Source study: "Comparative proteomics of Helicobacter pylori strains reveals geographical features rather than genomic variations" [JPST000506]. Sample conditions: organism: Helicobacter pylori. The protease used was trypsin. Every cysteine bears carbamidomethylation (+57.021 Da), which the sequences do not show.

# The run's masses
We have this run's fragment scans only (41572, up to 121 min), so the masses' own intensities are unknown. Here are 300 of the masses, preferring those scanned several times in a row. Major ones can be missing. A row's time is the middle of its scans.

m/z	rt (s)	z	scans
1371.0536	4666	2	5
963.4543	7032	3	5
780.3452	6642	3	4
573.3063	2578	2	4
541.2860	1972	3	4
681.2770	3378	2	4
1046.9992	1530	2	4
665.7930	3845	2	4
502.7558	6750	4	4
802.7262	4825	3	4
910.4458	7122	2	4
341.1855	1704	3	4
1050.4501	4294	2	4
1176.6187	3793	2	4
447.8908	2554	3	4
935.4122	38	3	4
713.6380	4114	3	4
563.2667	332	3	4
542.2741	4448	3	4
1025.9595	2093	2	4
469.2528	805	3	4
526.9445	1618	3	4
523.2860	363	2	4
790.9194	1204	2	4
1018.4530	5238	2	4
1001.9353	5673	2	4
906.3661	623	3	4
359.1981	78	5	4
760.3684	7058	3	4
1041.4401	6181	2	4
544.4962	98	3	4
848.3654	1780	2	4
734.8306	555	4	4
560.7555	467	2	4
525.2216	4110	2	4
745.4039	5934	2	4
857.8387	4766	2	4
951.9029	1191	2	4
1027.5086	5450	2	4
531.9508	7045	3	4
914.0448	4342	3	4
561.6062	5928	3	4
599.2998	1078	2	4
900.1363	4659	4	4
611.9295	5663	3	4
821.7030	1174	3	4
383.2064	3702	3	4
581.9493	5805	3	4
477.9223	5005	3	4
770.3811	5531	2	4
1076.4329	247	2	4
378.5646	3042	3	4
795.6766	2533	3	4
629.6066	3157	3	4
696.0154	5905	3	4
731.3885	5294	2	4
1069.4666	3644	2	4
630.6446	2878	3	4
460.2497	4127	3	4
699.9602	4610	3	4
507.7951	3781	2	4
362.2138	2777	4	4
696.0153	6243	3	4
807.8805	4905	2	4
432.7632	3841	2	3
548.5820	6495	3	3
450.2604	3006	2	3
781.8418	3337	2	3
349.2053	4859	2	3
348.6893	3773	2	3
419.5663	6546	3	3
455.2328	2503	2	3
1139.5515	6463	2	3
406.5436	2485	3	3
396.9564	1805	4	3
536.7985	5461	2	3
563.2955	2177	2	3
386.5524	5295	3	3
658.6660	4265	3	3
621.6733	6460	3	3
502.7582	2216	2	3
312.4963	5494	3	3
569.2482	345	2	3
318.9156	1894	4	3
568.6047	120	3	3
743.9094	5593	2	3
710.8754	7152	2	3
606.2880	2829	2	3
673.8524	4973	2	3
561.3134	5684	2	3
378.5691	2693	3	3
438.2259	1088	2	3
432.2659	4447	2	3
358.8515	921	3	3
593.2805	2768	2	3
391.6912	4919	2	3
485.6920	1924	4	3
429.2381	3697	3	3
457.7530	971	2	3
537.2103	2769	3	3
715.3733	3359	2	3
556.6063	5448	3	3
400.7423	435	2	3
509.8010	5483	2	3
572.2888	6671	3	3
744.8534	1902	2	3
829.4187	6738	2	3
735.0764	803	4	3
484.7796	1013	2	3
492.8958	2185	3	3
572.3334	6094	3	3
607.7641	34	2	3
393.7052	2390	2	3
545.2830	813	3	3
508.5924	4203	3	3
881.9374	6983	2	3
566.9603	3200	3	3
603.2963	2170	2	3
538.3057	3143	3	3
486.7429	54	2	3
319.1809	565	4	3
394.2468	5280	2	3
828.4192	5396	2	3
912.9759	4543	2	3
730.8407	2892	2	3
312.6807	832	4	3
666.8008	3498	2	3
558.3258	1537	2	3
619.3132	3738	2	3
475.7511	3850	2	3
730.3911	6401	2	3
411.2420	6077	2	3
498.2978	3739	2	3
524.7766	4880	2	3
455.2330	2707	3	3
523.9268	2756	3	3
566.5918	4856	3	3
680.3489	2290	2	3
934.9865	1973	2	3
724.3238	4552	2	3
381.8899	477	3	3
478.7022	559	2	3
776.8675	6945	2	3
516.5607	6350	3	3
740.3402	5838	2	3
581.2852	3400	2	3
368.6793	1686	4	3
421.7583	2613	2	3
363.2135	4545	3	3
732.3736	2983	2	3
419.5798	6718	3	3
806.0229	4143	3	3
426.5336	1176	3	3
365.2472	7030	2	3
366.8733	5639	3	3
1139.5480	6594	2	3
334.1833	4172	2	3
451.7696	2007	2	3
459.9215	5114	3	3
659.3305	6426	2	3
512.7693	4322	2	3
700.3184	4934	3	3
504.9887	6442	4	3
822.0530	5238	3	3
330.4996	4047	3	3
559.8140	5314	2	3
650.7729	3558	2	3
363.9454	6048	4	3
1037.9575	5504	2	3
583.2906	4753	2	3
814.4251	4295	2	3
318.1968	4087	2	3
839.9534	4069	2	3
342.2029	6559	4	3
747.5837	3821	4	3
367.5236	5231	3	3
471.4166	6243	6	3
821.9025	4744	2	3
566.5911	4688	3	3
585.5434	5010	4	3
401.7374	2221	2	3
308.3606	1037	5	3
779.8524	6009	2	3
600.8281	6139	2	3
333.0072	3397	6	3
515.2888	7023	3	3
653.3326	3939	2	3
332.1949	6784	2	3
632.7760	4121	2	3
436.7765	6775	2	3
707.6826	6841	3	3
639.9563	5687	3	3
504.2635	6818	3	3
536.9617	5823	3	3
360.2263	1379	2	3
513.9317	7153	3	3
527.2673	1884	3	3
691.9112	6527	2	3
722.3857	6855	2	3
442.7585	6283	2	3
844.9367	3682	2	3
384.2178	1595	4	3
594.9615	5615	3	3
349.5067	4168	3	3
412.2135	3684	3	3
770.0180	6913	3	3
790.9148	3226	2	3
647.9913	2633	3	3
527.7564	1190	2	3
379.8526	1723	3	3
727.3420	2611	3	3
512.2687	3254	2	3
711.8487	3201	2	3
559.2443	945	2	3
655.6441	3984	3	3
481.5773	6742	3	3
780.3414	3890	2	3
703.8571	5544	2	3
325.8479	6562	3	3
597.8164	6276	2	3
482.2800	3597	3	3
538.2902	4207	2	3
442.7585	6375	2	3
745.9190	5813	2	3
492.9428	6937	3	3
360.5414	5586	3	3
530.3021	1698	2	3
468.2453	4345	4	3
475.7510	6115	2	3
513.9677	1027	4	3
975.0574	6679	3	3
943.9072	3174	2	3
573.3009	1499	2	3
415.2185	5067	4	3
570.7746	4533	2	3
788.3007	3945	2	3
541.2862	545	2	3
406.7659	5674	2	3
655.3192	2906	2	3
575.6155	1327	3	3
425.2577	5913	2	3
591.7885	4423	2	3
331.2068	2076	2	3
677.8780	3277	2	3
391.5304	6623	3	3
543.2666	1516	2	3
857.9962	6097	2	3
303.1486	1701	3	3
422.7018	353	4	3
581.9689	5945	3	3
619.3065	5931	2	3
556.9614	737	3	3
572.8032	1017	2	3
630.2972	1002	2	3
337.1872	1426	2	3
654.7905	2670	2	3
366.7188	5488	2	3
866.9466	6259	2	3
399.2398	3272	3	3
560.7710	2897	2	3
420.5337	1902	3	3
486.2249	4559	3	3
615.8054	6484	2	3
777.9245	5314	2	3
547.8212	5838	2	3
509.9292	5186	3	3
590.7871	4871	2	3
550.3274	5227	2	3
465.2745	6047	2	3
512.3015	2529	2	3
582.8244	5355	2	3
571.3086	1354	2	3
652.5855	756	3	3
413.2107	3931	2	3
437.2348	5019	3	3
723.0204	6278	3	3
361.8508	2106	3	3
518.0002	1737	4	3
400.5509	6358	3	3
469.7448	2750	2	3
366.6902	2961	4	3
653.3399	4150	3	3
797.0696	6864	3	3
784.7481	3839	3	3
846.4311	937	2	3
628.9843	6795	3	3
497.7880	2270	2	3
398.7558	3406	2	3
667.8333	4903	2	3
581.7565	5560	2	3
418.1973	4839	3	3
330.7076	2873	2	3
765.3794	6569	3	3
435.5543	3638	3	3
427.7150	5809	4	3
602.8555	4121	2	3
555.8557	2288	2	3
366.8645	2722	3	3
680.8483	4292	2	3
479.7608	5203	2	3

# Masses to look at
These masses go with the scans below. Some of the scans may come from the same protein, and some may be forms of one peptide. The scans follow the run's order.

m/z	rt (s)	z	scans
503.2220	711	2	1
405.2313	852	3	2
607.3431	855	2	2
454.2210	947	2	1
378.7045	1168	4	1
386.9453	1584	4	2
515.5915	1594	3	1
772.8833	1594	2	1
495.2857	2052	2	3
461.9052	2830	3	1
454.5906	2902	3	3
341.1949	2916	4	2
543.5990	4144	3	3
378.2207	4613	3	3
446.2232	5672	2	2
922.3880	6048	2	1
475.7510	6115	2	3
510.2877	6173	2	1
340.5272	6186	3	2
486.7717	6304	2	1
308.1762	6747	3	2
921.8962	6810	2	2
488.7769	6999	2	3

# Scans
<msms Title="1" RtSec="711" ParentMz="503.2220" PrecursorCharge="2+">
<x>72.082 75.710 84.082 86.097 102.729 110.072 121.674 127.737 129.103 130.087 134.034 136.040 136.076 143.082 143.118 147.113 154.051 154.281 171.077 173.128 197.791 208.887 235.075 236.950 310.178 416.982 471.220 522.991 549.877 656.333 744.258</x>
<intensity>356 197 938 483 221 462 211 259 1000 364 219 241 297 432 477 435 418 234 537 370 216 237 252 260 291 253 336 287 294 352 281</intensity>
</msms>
Interpretation: SM(ox)DFQAYK - secure, 99%
Annotated peaks:
mz,ion
84.082,immonium K-NH3
129.103,y(1)-H2O
130.087,y(1)-NH3
136.076,immonium Y
147.113,y(1)
171.077,b(2)-CH4SO
235.075,b(2)
310.178,y(2)
471.220,p-CH4SO++
656.333,y(5)

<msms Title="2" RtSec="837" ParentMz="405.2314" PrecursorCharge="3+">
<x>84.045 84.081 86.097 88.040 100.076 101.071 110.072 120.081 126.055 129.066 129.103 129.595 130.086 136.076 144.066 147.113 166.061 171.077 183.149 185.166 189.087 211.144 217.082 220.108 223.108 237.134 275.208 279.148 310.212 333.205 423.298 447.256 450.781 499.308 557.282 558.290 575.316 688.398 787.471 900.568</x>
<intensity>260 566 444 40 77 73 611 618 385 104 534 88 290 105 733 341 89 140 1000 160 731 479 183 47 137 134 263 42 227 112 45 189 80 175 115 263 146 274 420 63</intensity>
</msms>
Interpretation: DTPIVLQGDKK - secure, 99%
Annotated peaks:
mz,ion
84.045,immonium Q-NH3
84.081,immonium K-NH3
86.097,immonium L/I
88.040,a(1)
101.071,immonium Q
129.103,y(1)-H2O
129.595,y(2)-NH3++
130.086,y(1)-NH3
147.113,y(1)
189.087,a(2)
217.082,b(2)
275.208,y(2)
310.212,internal PIV
333.205,y(9)+++
423.298,internal PIVL
447.256,y(4)
450.781,y(8)++
499.308,y(9)++
558.290,y(5)-NH3
575.316,y(5)
688.398,y(6)
787.471,y(7)

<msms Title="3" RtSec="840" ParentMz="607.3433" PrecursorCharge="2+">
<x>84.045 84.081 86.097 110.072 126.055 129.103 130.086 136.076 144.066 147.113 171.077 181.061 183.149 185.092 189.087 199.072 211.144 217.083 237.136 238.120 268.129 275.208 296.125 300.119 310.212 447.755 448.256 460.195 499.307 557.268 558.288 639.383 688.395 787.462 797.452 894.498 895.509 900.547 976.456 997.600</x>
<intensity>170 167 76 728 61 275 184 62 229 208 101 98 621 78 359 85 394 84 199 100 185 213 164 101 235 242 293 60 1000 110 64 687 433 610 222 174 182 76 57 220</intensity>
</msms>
Same neutral mass as scan 2, at another charge and at about the same time. Recurring here: scan 2's b(2), y(1), y(2), y(6), y(7) and y(9)++.
Interpretation: DTPIVLQGDKK - secure, 99%
Annotated peaks:
mz,ion
84.045,immonium Q-NH3
84.081,immonium K-NH3
86.097,immonium L/I
129.103,y(1)-H2O
130.086,y(1)-NH3
147.113,y(1)
183.149,internal PI-CO
189.087,a(2)
199.072,b(2)-H2O
211.144,internal PI
217.083,b(2)
275.208,y(2)
296.125,b(3)-H2O
310.212,internal PIV
499.307,y(9)++
558.288,y(5)-NH3
639.383,b(6)
688.395,y(6)
787.462,y(7)
900.547,y(8)
997.600,y(9)

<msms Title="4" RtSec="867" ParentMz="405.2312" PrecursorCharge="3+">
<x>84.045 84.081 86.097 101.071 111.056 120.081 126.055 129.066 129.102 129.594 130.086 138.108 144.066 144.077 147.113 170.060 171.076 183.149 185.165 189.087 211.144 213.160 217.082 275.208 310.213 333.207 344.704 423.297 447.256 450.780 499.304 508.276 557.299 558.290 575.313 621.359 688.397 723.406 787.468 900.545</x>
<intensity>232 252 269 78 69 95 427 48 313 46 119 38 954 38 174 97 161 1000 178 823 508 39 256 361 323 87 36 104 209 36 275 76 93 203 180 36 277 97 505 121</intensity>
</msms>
The same neutral mass as scan 3, in a different charge state and at about the same time. The peaks in common include that scan's b(2), y(1), y(2), y(6), y(7), y(8) and y(9)++.
Interpretation: DTPIVLQGDKK - secure, 99%
Annotated peaks:
mz,ion
84.045,immonium Q-NH3
84.081,immonium K-NH3
86.097,immonium L/I
101.071,immonium Q
129.102,y(1)-H2O
129.594,y(2)-NH3++
130.086,y(1)-NH3
138.108,y(2)++
147.113,y(1)
183.149,internal PI-CO
185.165,internal IV-CO
189.087,a(2)
211.144,internal PI
213.160,internal IV
217.082,b(2)
275.208,y(2)
310.213,internal PIV
333.207,y(9)+++
344.704,y(6)++
423.297,internal PIVL
447.256,y(4)
450.780,y(8)++
499.304,y(9)++
508.276,b(5)-H2O
557.299,y(5)-H2O
558.290,y(5)-NH3
575.313,y(5)
621.359,b(6)-H2O
688.397,y(6)
787.468,y(7)
900.545,y(8)

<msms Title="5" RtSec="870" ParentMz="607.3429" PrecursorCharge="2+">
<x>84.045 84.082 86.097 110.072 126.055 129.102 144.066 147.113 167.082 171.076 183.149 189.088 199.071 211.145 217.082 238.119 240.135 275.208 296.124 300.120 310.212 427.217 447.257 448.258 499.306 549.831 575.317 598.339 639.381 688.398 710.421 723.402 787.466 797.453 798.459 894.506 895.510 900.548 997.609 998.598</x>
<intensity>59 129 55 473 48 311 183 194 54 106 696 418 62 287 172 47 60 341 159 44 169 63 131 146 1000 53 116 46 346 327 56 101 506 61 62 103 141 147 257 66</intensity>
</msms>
Same neutral mass as scan 4, at another charge and at about the same time. Recurring here: that scan's y(1), y(2), y(4), y(5), y(6), y(7), y(8) and y(9)++.
Interpretation: DTPIVLQGDKK - secure, 99%
Annotated peaks:
mz,ion
84.045,immonium Q-NH3
84.082,immonium K-NH3
86.097,immonium L/I
129.102,y(1)-H2O
147.113,y(1)
183.149,internal PI-CO
189.088,a(2)
199.071,b(2)-H2O
211.145,internal PI
217.082,b(2)
275.208,y(2)
296.124,b(3)-H2O
310.212,internal PIV
427.217,b(4)
447.257,y(4)
499.306,y(9)++
549.831,y(10)++
575.317,y(5)
598.339,p-H2O++
639.381,b(6)
688.398,y(6)
787.466,y(7)
900.548,y(8)
997.609,y(9)

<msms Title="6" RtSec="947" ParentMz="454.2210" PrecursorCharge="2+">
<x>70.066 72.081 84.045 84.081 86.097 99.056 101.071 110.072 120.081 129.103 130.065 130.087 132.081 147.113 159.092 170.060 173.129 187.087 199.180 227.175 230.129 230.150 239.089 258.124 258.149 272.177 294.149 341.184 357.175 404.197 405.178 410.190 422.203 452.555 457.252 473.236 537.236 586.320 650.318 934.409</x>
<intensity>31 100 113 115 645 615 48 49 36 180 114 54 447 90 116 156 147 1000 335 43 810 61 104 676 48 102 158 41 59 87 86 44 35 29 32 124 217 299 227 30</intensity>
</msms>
Interpretation: AWIDQM(ox)K - secure, 99%
Annotated peaks:
mz,ion
84.045,immonium Q-NH3
84.081,immonium K-NH3
86.097,immonium L/I
101.071,immonium Q
129.103,y(1)-H2O
130.087,y(1)-NH3
147.113,y(1)
159.092,immonium W
230.129,a(2)
230.150,y(2)-CH4SO
258.124,b(2)
294.149,y(2)
357.175,internal IDQ
404.197,y(3)-H2O
405.178,y(3)-NH3
410.190,y(6)-NH3++
422.203,y(3)
473.236,y(4)-CH4SO
537.236,y(4)
586.320,y(5)-CH4SO
650.318,y(5)

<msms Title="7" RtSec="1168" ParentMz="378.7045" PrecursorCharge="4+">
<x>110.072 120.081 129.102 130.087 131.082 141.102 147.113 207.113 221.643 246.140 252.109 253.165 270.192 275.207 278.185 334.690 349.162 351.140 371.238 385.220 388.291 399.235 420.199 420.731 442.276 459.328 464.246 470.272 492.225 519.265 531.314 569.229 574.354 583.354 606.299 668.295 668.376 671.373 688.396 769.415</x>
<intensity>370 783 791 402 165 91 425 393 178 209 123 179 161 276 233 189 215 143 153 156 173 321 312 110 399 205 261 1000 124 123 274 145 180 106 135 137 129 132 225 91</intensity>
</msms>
Interpretation: APNHAVSFNDAIKK - secure, 99%
Annotated peaks:
mz,ion
110.072,immonium H
120.081,immonium F
129.102,y(1)-H2O
130.087,y(1)-NH3
141.102,a(2)
147.113,y(1)
275.207,y(2)
349.162,internal PNH
388.291,y(3)
420.199,b(4)
459.328,y(4)
519.265,internal PNHAV
574.354,y(5)
606.299,internal PNHAVS
671.373,y(6)-NH3
688.396,y(6)
Further peaks fit a co-eluting peptide: LREALSATHGDVIK (4+, m/z 378.21): b(2) 270.192, b(3) 399.235, b(4) 470.272, y(5) 531.314, b(5) 583.354, y(6) 668.376, y(7) 769.415

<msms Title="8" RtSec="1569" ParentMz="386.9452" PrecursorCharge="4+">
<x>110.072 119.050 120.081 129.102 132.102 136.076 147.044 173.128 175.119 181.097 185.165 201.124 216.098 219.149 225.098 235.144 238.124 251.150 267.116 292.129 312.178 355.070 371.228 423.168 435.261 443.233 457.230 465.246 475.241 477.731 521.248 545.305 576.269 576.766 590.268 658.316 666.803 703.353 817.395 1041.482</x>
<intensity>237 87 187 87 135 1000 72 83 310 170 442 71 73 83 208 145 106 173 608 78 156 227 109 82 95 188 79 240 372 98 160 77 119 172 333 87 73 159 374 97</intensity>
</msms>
Interpretation: LVYQSHNIDYHR - secure, 99%
Annotated peaks:
mz,ion
110.072,immonium H
136.076,immonium Y
175.119,y(1)
185.165,a(2)
216.098,internal QS
225.098,internal SH
238.124,y(3)++
292.129,internal YQ
312.178,y(2)
457.230,y(3)-H2O
475.241,y(3)
477.731,y(7)++
521.248,y(8)++
576.269,y(9)-H2O++
576.766,y(9)-NH3++
590.268,y(4)
666.803,y(10)++
703.353,y(5)
817.395,y(6)
1041.482,y(8)

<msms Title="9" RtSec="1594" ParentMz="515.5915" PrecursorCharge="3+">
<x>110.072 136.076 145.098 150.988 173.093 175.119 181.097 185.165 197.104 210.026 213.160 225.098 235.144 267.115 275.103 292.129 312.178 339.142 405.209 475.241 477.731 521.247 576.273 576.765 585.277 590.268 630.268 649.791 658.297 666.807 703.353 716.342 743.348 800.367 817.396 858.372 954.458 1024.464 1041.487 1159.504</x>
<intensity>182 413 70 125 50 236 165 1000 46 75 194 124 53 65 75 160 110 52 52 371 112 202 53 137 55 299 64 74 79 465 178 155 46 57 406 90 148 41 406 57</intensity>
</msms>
The same neutral mass as scan 8, at another charge and at about the same time. The peaks in common include scan 8's y(3), y(4), y(5), y(6), y(7)++, y(8), y(8)++ and y(10)++.
Interpretation: LVYQSHNIDYHR - secure, 99%
Annotated peaks:
mz,ion
110.072,immonium H
136.076,immonium Y
175.119,y(1)
185.165,a(2)
197.104,internal SH-CO
213.160,b(2)
225.098,internal SH
292.129,internal YQ
312.178,y(2)
339.142,internal SHN
475.241,y(3)
477.731,y(7)++
521.247,y(8)++
576.273,y(9)-H2O++
576.765,y(9)-NH3++
585.277,y(9)++
590.268,y(4)
658.297,y(10)-NH3++
666.807,y(10)++
703.353,y(5)
716.342,y(11)++
800.367,y(6)-NH3
817.396,y(6)
954.458,y(7)
1024.464,y(8)-NH3
1041.487,y(8)

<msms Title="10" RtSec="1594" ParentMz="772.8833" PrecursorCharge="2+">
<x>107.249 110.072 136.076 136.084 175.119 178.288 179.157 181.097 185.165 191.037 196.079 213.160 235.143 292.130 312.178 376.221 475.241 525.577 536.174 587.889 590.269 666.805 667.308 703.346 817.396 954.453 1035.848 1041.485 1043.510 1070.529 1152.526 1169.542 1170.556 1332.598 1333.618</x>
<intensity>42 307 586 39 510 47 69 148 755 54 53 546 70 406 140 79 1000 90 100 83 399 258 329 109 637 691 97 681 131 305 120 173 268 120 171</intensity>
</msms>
The same neutral mass as scan 8, at another charge and at about the same time. The peaks in common include that scan's y(1), y(2), y(3), y(4), y(5), y(6), y(8) and y(10)++.
Interpretation: LVYQSHNIDYHR - secure, 99%
Annotated peaks:
mz,ion
110.072,immonium H
136.076,immonium Y
175.119,y(1)
185.165,a(2)
213.160,b(2)
292.130,internal YQ
312.178,y(2)
376.221,b(3)
475.241,y(3)
590.269,y(4)
666.805,y(10)++
667.308,y(10)++ isotope
703.346,y(5)
817.396,y(6)
954.453,y(7)
1041.485,y(8)
1070.529,b(9)
1152.526,y(9)-NH3
1169.542,y(9)
1332.598,y(10)

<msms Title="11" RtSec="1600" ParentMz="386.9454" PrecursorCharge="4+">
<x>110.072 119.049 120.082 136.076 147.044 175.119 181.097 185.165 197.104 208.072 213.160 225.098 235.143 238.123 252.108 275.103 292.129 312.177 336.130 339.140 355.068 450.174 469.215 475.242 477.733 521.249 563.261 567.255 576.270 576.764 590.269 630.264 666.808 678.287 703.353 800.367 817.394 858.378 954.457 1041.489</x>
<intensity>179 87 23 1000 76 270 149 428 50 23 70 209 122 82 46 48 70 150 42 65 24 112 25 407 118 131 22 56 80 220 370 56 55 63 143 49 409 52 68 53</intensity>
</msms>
The same neutral mass as scan 9, at another charge and at about the same time. The peaks in common include scan 9's y(4), y(5), y(6), y(7), y(7)++, y(8), y(8)++ and y(10)++.
Interpretation: LVYQSHNIDYHR - secure, 99%
Annotated peaks:
mz,ion
110.072,immonium H
136.076,immonium Y
175.119,y(1)
185.165,a(2)
197.104,internal SH-CO
213.160,b(2)
225.098,internal SH
238.123,y(3)++
252.108,internal HN
292.129,internal YQ
312.177,y(2)
339.140,internal SHN
469.215,y(7)-NH3++
475.242,y(3)
477.733,y(7)++
521.249,y(8)++
576.270,y(9)-H2O++
576.764,y(9)-NH3++
590.269,y(4)
666.808,y(10)++
703.353,y(5)
800.367,y(6)-NH3
817.394,y(6)
954.457,y(7)
1041.489,y(8)

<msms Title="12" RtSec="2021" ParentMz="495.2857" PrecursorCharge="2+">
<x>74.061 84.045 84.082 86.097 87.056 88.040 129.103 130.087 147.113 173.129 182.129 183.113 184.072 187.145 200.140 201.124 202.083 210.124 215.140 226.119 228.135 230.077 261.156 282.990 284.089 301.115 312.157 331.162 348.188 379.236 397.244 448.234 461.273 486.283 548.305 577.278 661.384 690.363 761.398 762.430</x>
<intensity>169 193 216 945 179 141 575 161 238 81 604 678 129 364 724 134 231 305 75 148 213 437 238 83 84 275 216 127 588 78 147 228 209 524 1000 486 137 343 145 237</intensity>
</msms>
Interpretation: QVTISISNK - secure, 99%
Annotated peaks:
mz,ion
74.061,immonium T
84.045,immonium Q-NH3
84.082,immonium K-NH3
86.097,immonium L/I
87.056,immonium N
129.103,y(1)-H2O
130.087,y(1)-NH3
147.113,y(1)
173.129,internal VT-CO
183.113,internal VT-H2O
184.072,internal SN-H2O
187.145,internal TI-CO
200.140,a(2)
201.124,internal VT
202.083,internal SN
210.124,b(2)-H2O
215.140,internal TI
228.135,b(2)
261.156,y(2)
312.157,b(3)-NH3
331.162,y(3)-NH3
348.188,y(3)
461.273,y(4)
486.283,p-H2O++
548.305,y(5)
661.384,y(6)
762.430,y(7)

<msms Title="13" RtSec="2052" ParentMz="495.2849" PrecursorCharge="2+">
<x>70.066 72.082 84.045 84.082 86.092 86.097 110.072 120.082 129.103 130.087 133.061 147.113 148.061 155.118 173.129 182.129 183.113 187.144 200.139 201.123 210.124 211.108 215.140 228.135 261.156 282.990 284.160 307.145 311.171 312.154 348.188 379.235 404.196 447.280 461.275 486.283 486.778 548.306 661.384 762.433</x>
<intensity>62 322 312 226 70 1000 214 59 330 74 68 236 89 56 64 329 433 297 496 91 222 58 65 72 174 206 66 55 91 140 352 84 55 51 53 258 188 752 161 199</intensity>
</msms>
The same precursor as scan 12. The peaks in common include scan 12's b(2), y(1), y(2), y(3), y(4), y(5), y(6) and y(7).
Interpretation: QVTISISNK - secure, 99%
Annotated peaks:
mz,ion
72.082,immonium V
84.045,immonium Q-NH3
84.082,immonium K-NH3
86.097,immonium L/I
129.103,y(1)-H2O
130.087,y(1)-NH3
147.113,y(1)
173.129,internal VT-CO
183.113,internal VT-H2O
187.144,internal TI-CO
200.139,a(2)
201.123,internal VT
210.124,b(2)-H2O
211.108,b(2)-NH3
215.140,internal TI
228.135,b(2)
261.156,y(2)
311.171,b(3)-H2O
312.154,b(3)-NH3
348.188,y(3)
461.275,y(4)
486.283,p-H2O++
548.306,y(5)
661.384,y(6)
762.433,y(7)

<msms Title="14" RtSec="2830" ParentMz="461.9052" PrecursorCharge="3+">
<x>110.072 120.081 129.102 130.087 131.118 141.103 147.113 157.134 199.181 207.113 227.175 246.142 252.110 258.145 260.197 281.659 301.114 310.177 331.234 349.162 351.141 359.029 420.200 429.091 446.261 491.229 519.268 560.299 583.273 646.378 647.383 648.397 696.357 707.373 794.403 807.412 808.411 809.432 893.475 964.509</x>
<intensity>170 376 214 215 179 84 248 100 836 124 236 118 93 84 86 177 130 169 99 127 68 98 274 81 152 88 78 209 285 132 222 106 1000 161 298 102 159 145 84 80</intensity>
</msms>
Relative to scan 7, this peptide measures about 128.10 Da lighter. The peaks in common include scan 7's b(4) and y(1). Shifted by that mass: that scan's y(3) to 260.197 (y(2) here), y(4) to 331.234 (y(3) here), y(5) to 446.261 (y(4) here), y(6) to 560.299 (y(5) here).
Interpretation: APNHAVSFNDAIK - secure, 99%
Annotated peaks:
mz,ion
110.072,immonium H
120.081,immonium F
129.102,y(1)-H2O
130.087,y(1)-NH3
141.103,a(2)
147.113,y(1)
258.145,internal AVS
260.197,y(2)
301.114,internal NDA
331.234,y(3)
349.162,internal PNH
420.200,b(4)
446.261,y(4)
519.268,internal PNHAV
560.299,y(5)
707.373,y(6)
794.403,y(7)
893.475,y(8)
964.509,y(9)

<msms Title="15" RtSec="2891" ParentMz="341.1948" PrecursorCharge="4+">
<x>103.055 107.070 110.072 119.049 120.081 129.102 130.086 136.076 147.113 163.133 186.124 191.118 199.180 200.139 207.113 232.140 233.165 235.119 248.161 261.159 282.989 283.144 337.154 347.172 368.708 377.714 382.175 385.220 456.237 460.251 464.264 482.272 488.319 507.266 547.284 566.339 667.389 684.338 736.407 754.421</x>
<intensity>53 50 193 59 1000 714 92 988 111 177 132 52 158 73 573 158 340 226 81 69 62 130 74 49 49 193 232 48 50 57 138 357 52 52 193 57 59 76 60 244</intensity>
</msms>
Interpretation: AYFLISGKPHTK - secure, 99%
Annotated peaks:
mz,ion
110.072,immonium H
120.081,immonium F
129.102,y(1)-H2O
130.086,y(1)-NH3
136.076,immonium Y
147.113,y(1)
186.124,internal GK
207.113,a(2)
233.165,internal FL-CO
235.119,internal PH
248.161,y(2)
261.159,internal FL
368.708,y(7)-H2O++
377.714,y(7)++
382.175,b(3)
385.220,y(3)
464.264,y(4)-H2O
482.272,y(4)
667.389,y(6)
736.407,y(7)-H2O
754.421,y(7)

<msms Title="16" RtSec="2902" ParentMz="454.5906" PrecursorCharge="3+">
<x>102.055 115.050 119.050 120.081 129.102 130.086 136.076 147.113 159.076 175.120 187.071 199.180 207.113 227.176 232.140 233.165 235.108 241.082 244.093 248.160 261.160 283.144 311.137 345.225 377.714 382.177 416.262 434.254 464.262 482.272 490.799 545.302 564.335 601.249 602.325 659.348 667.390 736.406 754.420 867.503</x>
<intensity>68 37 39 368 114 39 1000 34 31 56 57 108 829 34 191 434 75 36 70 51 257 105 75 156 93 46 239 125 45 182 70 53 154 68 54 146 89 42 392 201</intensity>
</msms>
The same neutral mass as scan 15, at another charge and at about the same time. The peaks in common include scan 15's b(3), y(1), y(2), y(4), y(6), y(7) and y(7)++.
Interpretation: AYFLISGKPHTK - secure, 99%
Annotated peaks:
mz,ion
120.081,immonium F
129.102,y(1)-H2O
130.086,y(1)-NH3
136.076,immonium Y
147.113,y(1)
199.180,internal LI-CO
207.113,a(2)
227.176,internal LI
233.165,internal FL-CO
235.108,b(2)
248.160,y(2)
261.160,internal FL
283.144,internal YF-CO
311.137,internal YF
377.714,y(7)++
382.177,b(3)
434.254,y(8)++
464.262,y(4)-H2O
482.272,y(4)
490.799,y(9)++
564.335,y(10)++
667.390,y(6)
736.406,y(7)-H2O
754.420,y(7)
867.503,y(8)

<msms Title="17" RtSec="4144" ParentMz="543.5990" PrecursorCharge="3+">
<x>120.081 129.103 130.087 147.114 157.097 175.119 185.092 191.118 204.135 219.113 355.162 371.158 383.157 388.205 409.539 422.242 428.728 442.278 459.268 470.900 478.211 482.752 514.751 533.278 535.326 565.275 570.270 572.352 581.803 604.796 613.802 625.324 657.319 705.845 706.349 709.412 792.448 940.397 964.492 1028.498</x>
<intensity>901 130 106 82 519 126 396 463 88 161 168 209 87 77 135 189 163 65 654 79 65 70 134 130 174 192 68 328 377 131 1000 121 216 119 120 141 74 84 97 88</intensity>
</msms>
Interpretation: FAPSPTGDM(ox)HIGNLR - secure, 99%
Annotated peaks:
mz,ion
120.081,immonium F
157.097,internal PS-CO
175.119,y(1)
185.092,internal PS
191.118,a(2)
219.113,b(2)
371.158,internal PTGD
428.728,y(7)++
459.268,y(4)
470.900,y(13)+++
482.752,y(9)-CH4SO++
514.751,y(9)++
533.278,y(10)-CH4SO++
565.275,y(10)++
572.352,y(5)
581.803,y(11)-CH4SO++
604.796,y(11)-H2O++
613.802,y(11)++
657.319,y(12)++
705.845,y(13)++
706.349,y(13)++ isotope
709.412,y(6)
792.448,y(7)-CH4SO
964.492,y(9)-CH4SO
1028.498,y(9)

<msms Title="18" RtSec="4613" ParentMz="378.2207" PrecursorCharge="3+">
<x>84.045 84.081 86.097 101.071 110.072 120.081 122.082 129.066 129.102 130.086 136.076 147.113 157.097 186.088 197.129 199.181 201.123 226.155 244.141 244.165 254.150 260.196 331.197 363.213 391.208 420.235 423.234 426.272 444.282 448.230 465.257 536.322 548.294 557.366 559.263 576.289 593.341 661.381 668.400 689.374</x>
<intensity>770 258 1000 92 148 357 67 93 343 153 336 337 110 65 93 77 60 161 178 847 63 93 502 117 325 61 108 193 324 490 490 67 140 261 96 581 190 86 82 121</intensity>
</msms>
Interpretation: RSFGQLLSPK - secure, 99%
Annotated peaks:
mz,ion
84.045,immonium Q-NH3
84.081,immonium K-NH3
86.097,immonium L/I
101.071,immonium Q
120.081,immonium F
129.102,y(1)-H2O
130.086,y(1)-NH3
147.113,y(1)
157.097,y(3)-H2O++
186.088,internal GQ
201.123,internal LS
226.155,y(2)-H2O
244.141,b(2)
244.165,y(2)
331.197,y(3)
363.213,a(3)
391.208,b(3)
420.235,a(4)
426.272,y(4)-H2O
444.282,y(4)
448.230,b(4)
548.294,a(5)
557.366,y(5)
559.263,b(5)-NH3
576.289,b(5)
661.381,a(6)
668.400,y(6)-NH3
689.374,b(6)

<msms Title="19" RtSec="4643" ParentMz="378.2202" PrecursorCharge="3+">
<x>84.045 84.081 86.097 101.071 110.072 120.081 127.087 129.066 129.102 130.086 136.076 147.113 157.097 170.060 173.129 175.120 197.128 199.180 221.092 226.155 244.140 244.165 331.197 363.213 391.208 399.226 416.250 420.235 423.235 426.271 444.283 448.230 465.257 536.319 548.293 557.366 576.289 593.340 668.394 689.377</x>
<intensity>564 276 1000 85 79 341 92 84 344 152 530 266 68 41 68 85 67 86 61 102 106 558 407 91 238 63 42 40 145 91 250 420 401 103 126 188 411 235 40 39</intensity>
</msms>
Same precursor as scan 18. Recurring here: scan 18's b(4), b(5), b(6), y(1), y(2), y(3), y(4) and y(5).
Interpretation: RSFGQLLSPK - secure, 99%
Annotated peaks:
mz,ion
84.045,immonium Q-NH3
84.081,immonium K-NH3
86.097,immonium L/I
101.071,immonium Q
120.081,immonium F
129.102,y(1)-H2O
130.086,y(1)-NH3
147.113,y(1)
157.097,y(3)-H2O++
226.155,y(2)-H2O
244.140,b(2)
244.165,y(2)
331.197,y(3)
363.213,a(3)
391.208,b(3)
420.235,a(4)
426.271,y(4)-H2O
444.283,y(4)
448.230,b(4)
548.293,a(5)
557.366,y(5)
576.289,b(5)
668.394,y(6)-NH3
689.377,b(6)

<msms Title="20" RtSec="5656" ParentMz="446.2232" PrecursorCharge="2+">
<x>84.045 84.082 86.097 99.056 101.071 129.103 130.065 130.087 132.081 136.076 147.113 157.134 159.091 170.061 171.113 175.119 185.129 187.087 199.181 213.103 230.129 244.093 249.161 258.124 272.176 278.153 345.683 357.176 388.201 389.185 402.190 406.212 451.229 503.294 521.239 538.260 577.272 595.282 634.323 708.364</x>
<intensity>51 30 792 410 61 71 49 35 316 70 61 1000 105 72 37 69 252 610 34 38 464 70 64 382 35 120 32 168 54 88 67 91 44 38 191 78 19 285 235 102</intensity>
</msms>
Against scan 6, this peptide measures about 16.00 Da lighter. The peaks in common include that scan's b(2) and y(1). Moved by the same mass: scan 6's y(2) to 278.153, y(3) to 406.212, y(4) to 521.239, y(5) to 634.323.
Interpretation: AWIDQMK - secure, 99%
Annotated peaks:
mz,ion
84.045,immonium Q-NH3
84.082,immonium K-NH3
86.097,immonium L/I
101.071,immonium Q
129.103,y(1)-H2O
130.087,y(1)-NH3
147.113,y(1)
159.091,immonium W
230.129,a(2)
258.124,b(2)
278.153,y(2)
357.176,internal IDQ
388.201,y(3)-H2O
389.185,y(3)-NH3
402.190,y(6)-NH3++
406.212,y(3)
521.239,y(4)
634.323,y(5)
Further peaks fit a co-eluting peptide: AILGSFER (2+, m/z 446.75): y(1) 175.119, b(2) 185.129, y(3) 451.229, y(4) 538.260, y(5) 595.282, y(6) 708.364

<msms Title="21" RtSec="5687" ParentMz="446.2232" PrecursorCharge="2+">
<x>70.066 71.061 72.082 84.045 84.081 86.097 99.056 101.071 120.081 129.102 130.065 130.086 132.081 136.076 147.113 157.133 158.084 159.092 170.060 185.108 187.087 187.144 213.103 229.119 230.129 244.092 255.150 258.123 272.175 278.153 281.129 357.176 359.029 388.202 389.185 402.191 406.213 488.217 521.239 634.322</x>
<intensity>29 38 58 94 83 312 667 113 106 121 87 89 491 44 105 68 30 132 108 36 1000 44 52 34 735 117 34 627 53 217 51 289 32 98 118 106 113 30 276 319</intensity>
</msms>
Same precursor as scan 20. Shared peaks include scan 20's b(2), y(1), y(2), y(3), y(4) and y(5).
Interpretation: AWIDQMK - secure, 99%
Annotated peaks:
mz,ion
84.045,immonium Q-NH3
84.081,immonium K-NH3
86.097,immonium L/I
101.071,immonium Q
129.102,y(1)-H2O
130.086,y(1)-NH3
147.113,y(1)
159.092,immonium W
229.119,internal ID
230.129,a(2)
244.092,internal DQ
258.123,b(2)
278.153,y(2)
357.176,internal IDQ
388.202,y(3)-H2O
389.185,y(3)-NH3
402.191,y(6)-NH3++
406.213,y(3)
488.217,internal IDQM
521.239,y(4)
634.322,y(5)

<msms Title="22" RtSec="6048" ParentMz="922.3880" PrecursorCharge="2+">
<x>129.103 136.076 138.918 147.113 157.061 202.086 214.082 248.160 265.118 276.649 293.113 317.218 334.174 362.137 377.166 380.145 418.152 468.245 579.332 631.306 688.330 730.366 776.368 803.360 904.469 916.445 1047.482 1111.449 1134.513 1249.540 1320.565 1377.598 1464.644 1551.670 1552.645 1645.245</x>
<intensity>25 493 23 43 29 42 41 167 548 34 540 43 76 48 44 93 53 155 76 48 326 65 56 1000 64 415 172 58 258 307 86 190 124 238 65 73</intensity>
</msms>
Interpretation: YESSGADSMIN(deam)GYGYTK - secure, 99%
Annotated peaks:
mz,ion
129.103,y(1)-H2O
136.076,immonium Y
147.113,y(1)
248.160,y(2)
265.118,a(2)
293.113,b(2)
362.137,b(3)-H2O
380.145,b(3)
468.245,y(4)
631.306,y(5)
688.330,y(6)
803.360,y(7)
916.445,y(8)
1047.482,y(9)
1134.513,y(10)
1249.540,y(11)
1377.598,y(13)
1551.670,y(15)

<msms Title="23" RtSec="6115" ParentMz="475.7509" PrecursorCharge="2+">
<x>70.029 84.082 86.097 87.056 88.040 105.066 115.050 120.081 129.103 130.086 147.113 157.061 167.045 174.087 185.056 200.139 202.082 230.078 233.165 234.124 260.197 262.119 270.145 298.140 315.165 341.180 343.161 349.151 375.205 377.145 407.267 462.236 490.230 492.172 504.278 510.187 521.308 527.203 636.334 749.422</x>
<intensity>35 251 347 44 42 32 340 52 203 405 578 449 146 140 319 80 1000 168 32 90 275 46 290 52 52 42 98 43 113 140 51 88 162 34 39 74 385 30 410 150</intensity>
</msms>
Interpretation: SNLDNFIK - secure, 99%
Annotated peaks:
mz,ion
84.082,immonium K-NH3
86.097,immonium L/I
87.056,immonium N
88.040,immonium D
120.081,immonium F
129.103,y(1)-H2O
130.086,y(1)-NH3
147.113,y(1)
174.087,a(2)
185.056,b(2)-NH3
202.082,b(2)
230.078,internal DN
234.124,internal NF-CO
260.197,y(2)
262.119,internal NF
298.140,b(3)-NH3
315.165,b(3)
343.161,internal NLD
375.205,internal NFI
377.145,internal DNF
407.267,y(3)
490.230,internal LDNF
504.278,y(4)-NH3
521.308,y(4)
636.334,y(5)
749.422,y(6)

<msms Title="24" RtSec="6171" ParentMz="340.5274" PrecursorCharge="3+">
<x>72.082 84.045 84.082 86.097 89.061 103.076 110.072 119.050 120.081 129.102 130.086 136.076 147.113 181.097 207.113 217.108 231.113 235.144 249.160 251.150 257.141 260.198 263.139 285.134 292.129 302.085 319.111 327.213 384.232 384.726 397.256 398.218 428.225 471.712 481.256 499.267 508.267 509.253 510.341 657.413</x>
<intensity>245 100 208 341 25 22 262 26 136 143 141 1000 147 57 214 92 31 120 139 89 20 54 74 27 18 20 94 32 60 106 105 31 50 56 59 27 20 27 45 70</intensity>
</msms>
Interpretation: AYQFIHLK - probable, 95%
Annotated peaks:
mz,ion
84.045,immonium Q-NH3
84.082,immonium K-NH3
86.097,immonium L/I
110.072,immonium H
120.081,immonium F
129.102,y(1)-H2O
130.086,y(1)-NH3
136.076,immonium Y
147.113,y(1)
207.113,a(2)
251.150,internal IH
260.198,y(2)
292.129,internal YQ
384.726,y(6)-NH3++
397.256,y(3)
398.218,internal FIH
510.341,y(4)
657.413,y(5)

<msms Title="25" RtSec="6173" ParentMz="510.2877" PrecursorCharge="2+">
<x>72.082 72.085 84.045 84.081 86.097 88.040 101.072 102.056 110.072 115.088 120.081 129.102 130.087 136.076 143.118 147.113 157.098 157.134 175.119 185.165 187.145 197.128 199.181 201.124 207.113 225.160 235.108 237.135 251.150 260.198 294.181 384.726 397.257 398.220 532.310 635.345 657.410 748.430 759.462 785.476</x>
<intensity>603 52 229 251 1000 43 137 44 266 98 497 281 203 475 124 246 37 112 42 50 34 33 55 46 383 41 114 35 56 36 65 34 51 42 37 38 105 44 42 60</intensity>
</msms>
The same neutral mass as scan 24, at another charge and at about the same time. Recurring here: that scan's y(1), y(2), y(3) and y(5).
Interpretation: AYQFIHLK - favoured, 75%; or another sequence or form - outside chance, 25%
Annotated peaks:
mz,ion
84.045,immonium Q-NH3
84.081,immonium K-NH3
86.097,immonium L/I
101.072,immonium Q
110.072,immonium H
120.081,immonium F
129.102,y(1)-H2O
130.087,y(1)-NH3
136.076,immonium Y
147.113,y(1)
207.113,a(2)
235.108,b(2)
251.150,internal IH
260.198,y(2)
384.726,y(6)-NH3++
397.257,y(3)
398.220,internal FIH
657.410,y(5)
785.476,y(6)

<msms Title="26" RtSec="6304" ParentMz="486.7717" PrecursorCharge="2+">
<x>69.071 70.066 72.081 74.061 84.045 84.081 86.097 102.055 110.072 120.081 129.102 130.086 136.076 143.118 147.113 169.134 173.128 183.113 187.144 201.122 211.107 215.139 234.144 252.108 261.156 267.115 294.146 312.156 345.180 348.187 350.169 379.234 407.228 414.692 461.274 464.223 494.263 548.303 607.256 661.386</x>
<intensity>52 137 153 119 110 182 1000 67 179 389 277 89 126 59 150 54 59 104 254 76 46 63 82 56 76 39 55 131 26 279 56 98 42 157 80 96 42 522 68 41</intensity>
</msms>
Against scan 13, this peptide measures about 17.03 Da lighter. Shared peaks include that scan's y(1), y(2), y(3), y(4), y(5) and y(6). Shifted by that mass: that scan's b(2) to 211.107.
Interpretation: (pyro)-QVTISISNK - secure, 99%
Annotated peaks:
mz,ion
72.081,immonium V
74.061,immonium T
84.045,a(1)
84.081,immonium K-NH3
86.097,immonium L/I
129.102,y(1)-H2O
130.086,y(1)-NH3
147.113,y(1)
173.128,internal VT-CO
183.113,a(2)
187.144,internal TI-CO
201.122,internal VT
211.107,b(2)
215.139,internal TI
261.156,y(2)
294.146,b(3)-H2O
312.156,b(3)
348.187,y(3)
407.228,b(4)-H2O
461.274,y(4)
494.263,b(5)-H2O
548.303,y(5)
661.386,y(6)

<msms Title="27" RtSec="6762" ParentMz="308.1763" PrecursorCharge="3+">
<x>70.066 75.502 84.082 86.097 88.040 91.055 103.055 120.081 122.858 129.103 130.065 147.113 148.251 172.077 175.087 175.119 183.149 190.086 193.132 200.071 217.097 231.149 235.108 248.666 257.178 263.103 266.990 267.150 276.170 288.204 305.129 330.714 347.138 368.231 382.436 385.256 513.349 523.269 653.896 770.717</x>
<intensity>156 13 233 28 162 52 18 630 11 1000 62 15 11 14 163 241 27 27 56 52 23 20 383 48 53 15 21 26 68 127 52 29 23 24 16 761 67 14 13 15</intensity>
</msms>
Interpretation: DFFKPLR - secure, 99%
Annotated peaks:
mz,ion
70.066,immonium P
84.082,immonium K-NH3
86.097,immonium L/I
88.040,a(1)
120.081,immonium F
175.119,y(1)
193.132,y(3)++
235.108,a(2)
248.666,y(4)-NH3++
257.178,y(4)++
263.103,b(2)
276.170,internal FK
288.204,y(2)
330.714,y(5)++
368.231,y(3)-NH3
385.256,y(3)
513.349,y(4)

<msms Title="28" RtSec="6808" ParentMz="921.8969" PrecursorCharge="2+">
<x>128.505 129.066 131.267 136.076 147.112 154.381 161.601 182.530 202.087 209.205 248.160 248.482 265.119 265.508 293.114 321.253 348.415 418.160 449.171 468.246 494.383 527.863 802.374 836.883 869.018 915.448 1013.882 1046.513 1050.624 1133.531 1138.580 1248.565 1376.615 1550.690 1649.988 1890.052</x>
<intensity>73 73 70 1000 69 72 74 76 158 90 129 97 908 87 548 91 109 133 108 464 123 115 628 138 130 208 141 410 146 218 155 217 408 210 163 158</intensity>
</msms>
Compared with scan 22, the neutral mass is about 0.98 Da lighter. Shared peaks include that scan's b(2), y(1), y(2) and y(4). Shifted by that mass: that scan's y(7) to 802.374, y(8) to 915.448, y(9) to 1046.513, y(10) to 1133.531, y(11) to 1248.565.
Interpretation: YESSGADSMINGYGYTK - secure, 99%
Annotated peaks:
mz,ion
129.066,internal GA
136.076,immonium Y
147.112,y(1)
248.160,y(2)
265.119,a(2)
293.114,b(2)
449.171,b(4)-H2O
468.246,y(4)
802.374,y(7)
915.448,y(8)
1046.513,y(9)
1133.531,y(10)
1248.565,y(11)
1376.615,y(13)
1550.690,y(15)

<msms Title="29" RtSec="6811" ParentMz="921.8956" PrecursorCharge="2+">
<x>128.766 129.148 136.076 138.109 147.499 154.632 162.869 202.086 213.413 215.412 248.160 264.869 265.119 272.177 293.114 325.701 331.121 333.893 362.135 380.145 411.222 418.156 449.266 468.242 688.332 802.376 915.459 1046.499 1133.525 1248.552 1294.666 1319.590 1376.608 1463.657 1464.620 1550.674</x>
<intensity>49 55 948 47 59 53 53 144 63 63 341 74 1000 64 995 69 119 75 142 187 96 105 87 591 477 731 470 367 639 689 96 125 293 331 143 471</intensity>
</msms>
The same precursor as scan 28 and at about the same time. Recurring here: scan 28's y(4), y(7), y(8), y(9), y(10), y(11), y(13) and y(15).
Interpretation: YESSGADSMINGYGYTK - secure, 99%
Annotated peaks:
mz,ion
136.076,immonium Y
248.160,y(2)
265.119,a(2)
293.114,b(2)
362.135,b(3)-H2O
380.145,b(3)
411.222,y(3)
468.242,y(4)
688.332,y(6)
802.376,y(7)
915.459,y(8)
1046.499,y(9)
1133.525,y(10)
1248.552,y(11)
1319.590,y(12)
1376.608,y(13)
1463.657,y(14)
1550.674,y(15)

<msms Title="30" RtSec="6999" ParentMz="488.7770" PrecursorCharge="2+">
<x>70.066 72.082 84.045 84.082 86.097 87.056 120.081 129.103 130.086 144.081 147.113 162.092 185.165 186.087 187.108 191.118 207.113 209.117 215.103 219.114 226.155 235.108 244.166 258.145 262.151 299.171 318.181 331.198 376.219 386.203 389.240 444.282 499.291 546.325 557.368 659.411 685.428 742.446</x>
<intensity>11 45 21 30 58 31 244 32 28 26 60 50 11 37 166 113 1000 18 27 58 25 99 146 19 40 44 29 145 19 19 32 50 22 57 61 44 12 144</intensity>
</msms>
Against scan 19, this peptide measures about 156.10 Da lighter. Shared peaks include scan 19's y(1), y(2), y(3), y(4) and y(5). Moved by the same mass: that scan's b(3) to 235.108 (b(2) here).
Interpretation: SFGQLLSPK - secure, 99%
Annotated peaks:
mz,ion
70.066,immonium P
84.045,immonium Q-NH3
84.082,immonium K-NH3
86.097,immonium L/I
120.081,immonium F
129.103,y(1)-H2O
130.086,y(1)-NH3
147.113,y(1)
186.087,internal GQ
207.113,a(2)
226.155,y(2)-H2O
235.108,b(2)
244.166,y(2)
299.171,internal GQL
331.198,y(3)
444.282,y(4)
557.368,y(5)
685.428,y(6)
742.446,y(7)

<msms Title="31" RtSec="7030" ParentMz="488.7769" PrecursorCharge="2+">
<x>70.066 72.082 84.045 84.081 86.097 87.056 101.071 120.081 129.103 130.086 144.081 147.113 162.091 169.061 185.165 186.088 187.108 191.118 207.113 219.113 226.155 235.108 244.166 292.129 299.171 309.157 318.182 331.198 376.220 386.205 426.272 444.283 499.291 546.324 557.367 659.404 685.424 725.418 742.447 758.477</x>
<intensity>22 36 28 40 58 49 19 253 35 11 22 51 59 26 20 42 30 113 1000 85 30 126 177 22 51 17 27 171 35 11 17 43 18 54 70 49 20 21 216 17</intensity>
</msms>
The same precursor as scan 30. Shared peaks include scan 30's b(2), y(1), y(2), y(3), y(4), y(5), y(6) and y(7).
Interpretation: SFGQLLSPK - secure, 99%
Annotated peaks:
mz,ion
70.066,immonium P
84.045,immonium Q-NH3
84.081,immonium K-NH3
86.097,immonium L/I
101.071,immonium Q
120.081,immonium F
129.103,y(1)-H2O
130.086,y(1)-NH3
147.113,y(1)
186.088,internal GQ
207.113,a(2)
226.155,y(2)-H2O
235.108,b(2)
244.166,y(2)
292.129,b(3)
299.171,internal GQL
331.198,y(3)
426.272,y(4)-H2O
444.283,y(4)
557.367,y(5)
685.424,y(6)
725.418,y(7)-NH3
742.447,y(7)

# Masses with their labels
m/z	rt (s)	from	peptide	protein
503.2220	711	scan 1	SM(ox)DFQAYK	gltX2
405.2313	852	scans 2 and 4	DTPIVLQGDKK	Biopolymer transporter ExbD (A0A0K9MPI7)
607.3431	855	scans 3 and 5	DTPIVLQGDKK	Biopolymer transporter ExbD (A0A0K9MPI7)
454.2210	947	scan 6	AWIDQM(ox)K	cybH
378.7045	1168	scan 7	APNHAVSFNDAIKK	gltX2
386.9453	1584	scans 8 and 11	LVYQSHNIDYHR	gltX2
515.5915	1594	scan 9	LVYQSHNIDYHR	gltX2
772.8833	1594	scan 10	LVYQSHNIDYHR	gltX2
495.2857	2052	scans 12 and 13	QVTISISNK	Biopolymer transporter ExbD (A0A0K9MPI7)
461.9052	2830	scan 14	APNHAVSFNDAIK	gltX2
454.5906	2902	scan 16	AYFLISGKPHTK	cybH
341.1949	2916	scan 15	AYFLISGKPHTK	cybH
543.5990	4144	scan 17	FAPSPTGDM(ox)HIGNLR	gltX2
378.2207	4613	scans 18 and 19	RSFGQLLSPK	cybH
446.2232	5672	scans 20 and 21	AWIDQMK	cybH
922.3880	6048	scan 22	YESSGADSMIN(deam)GYGYTK	cybH
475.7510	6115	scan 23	SNLDNFIK	Biopolymer transporter ExbD (A0A0K9MPI7)
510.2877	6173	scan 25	AYQFIHLK (uncertain)	rppH, if the peptide is right
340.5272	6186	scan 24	AYQFIHLK	rppH
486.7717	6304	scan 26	(pyro)-QVTISISNK	Biopolymer transporter ExbD (A0A0K9MPI7)
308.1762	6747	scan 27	DFFKPLR	gltX2
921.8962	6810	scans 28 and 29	YESSGADSMINGYGYTK	cybH
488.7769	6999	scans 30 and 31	SFGQLLSPK	cybH

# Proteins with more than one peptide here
- Scans 1, 7, 8, 9, 10, 11, 14, 17 and 27: 6 peptides of GlutamylGlutaminyl-tRNA synthetase (gltX2, O25360). These scans cover residues 4-18, 68-79, 138-151, 376-383 and 402-408 of its 439 residues.
- Scans 2, 3, 4, 5, 12, 13, 23 and 26: 3 peptides of Biopolymer transporter ExbD (F7218_03230, A0A0K9MPI7). These scans cover residues 57-65 and 90-108 of its 133 residues.
- Scans 6, 15, 16, 18, 19, 20, 21, 22, 28, 29, 30 and 31: 5 peptides of Ni/Fe-hydrogenase, b-type cytochrome subunit (cybH, A0AB37V0Z9). These scans cover residues 92-120 and 207-223 of its 224 residues.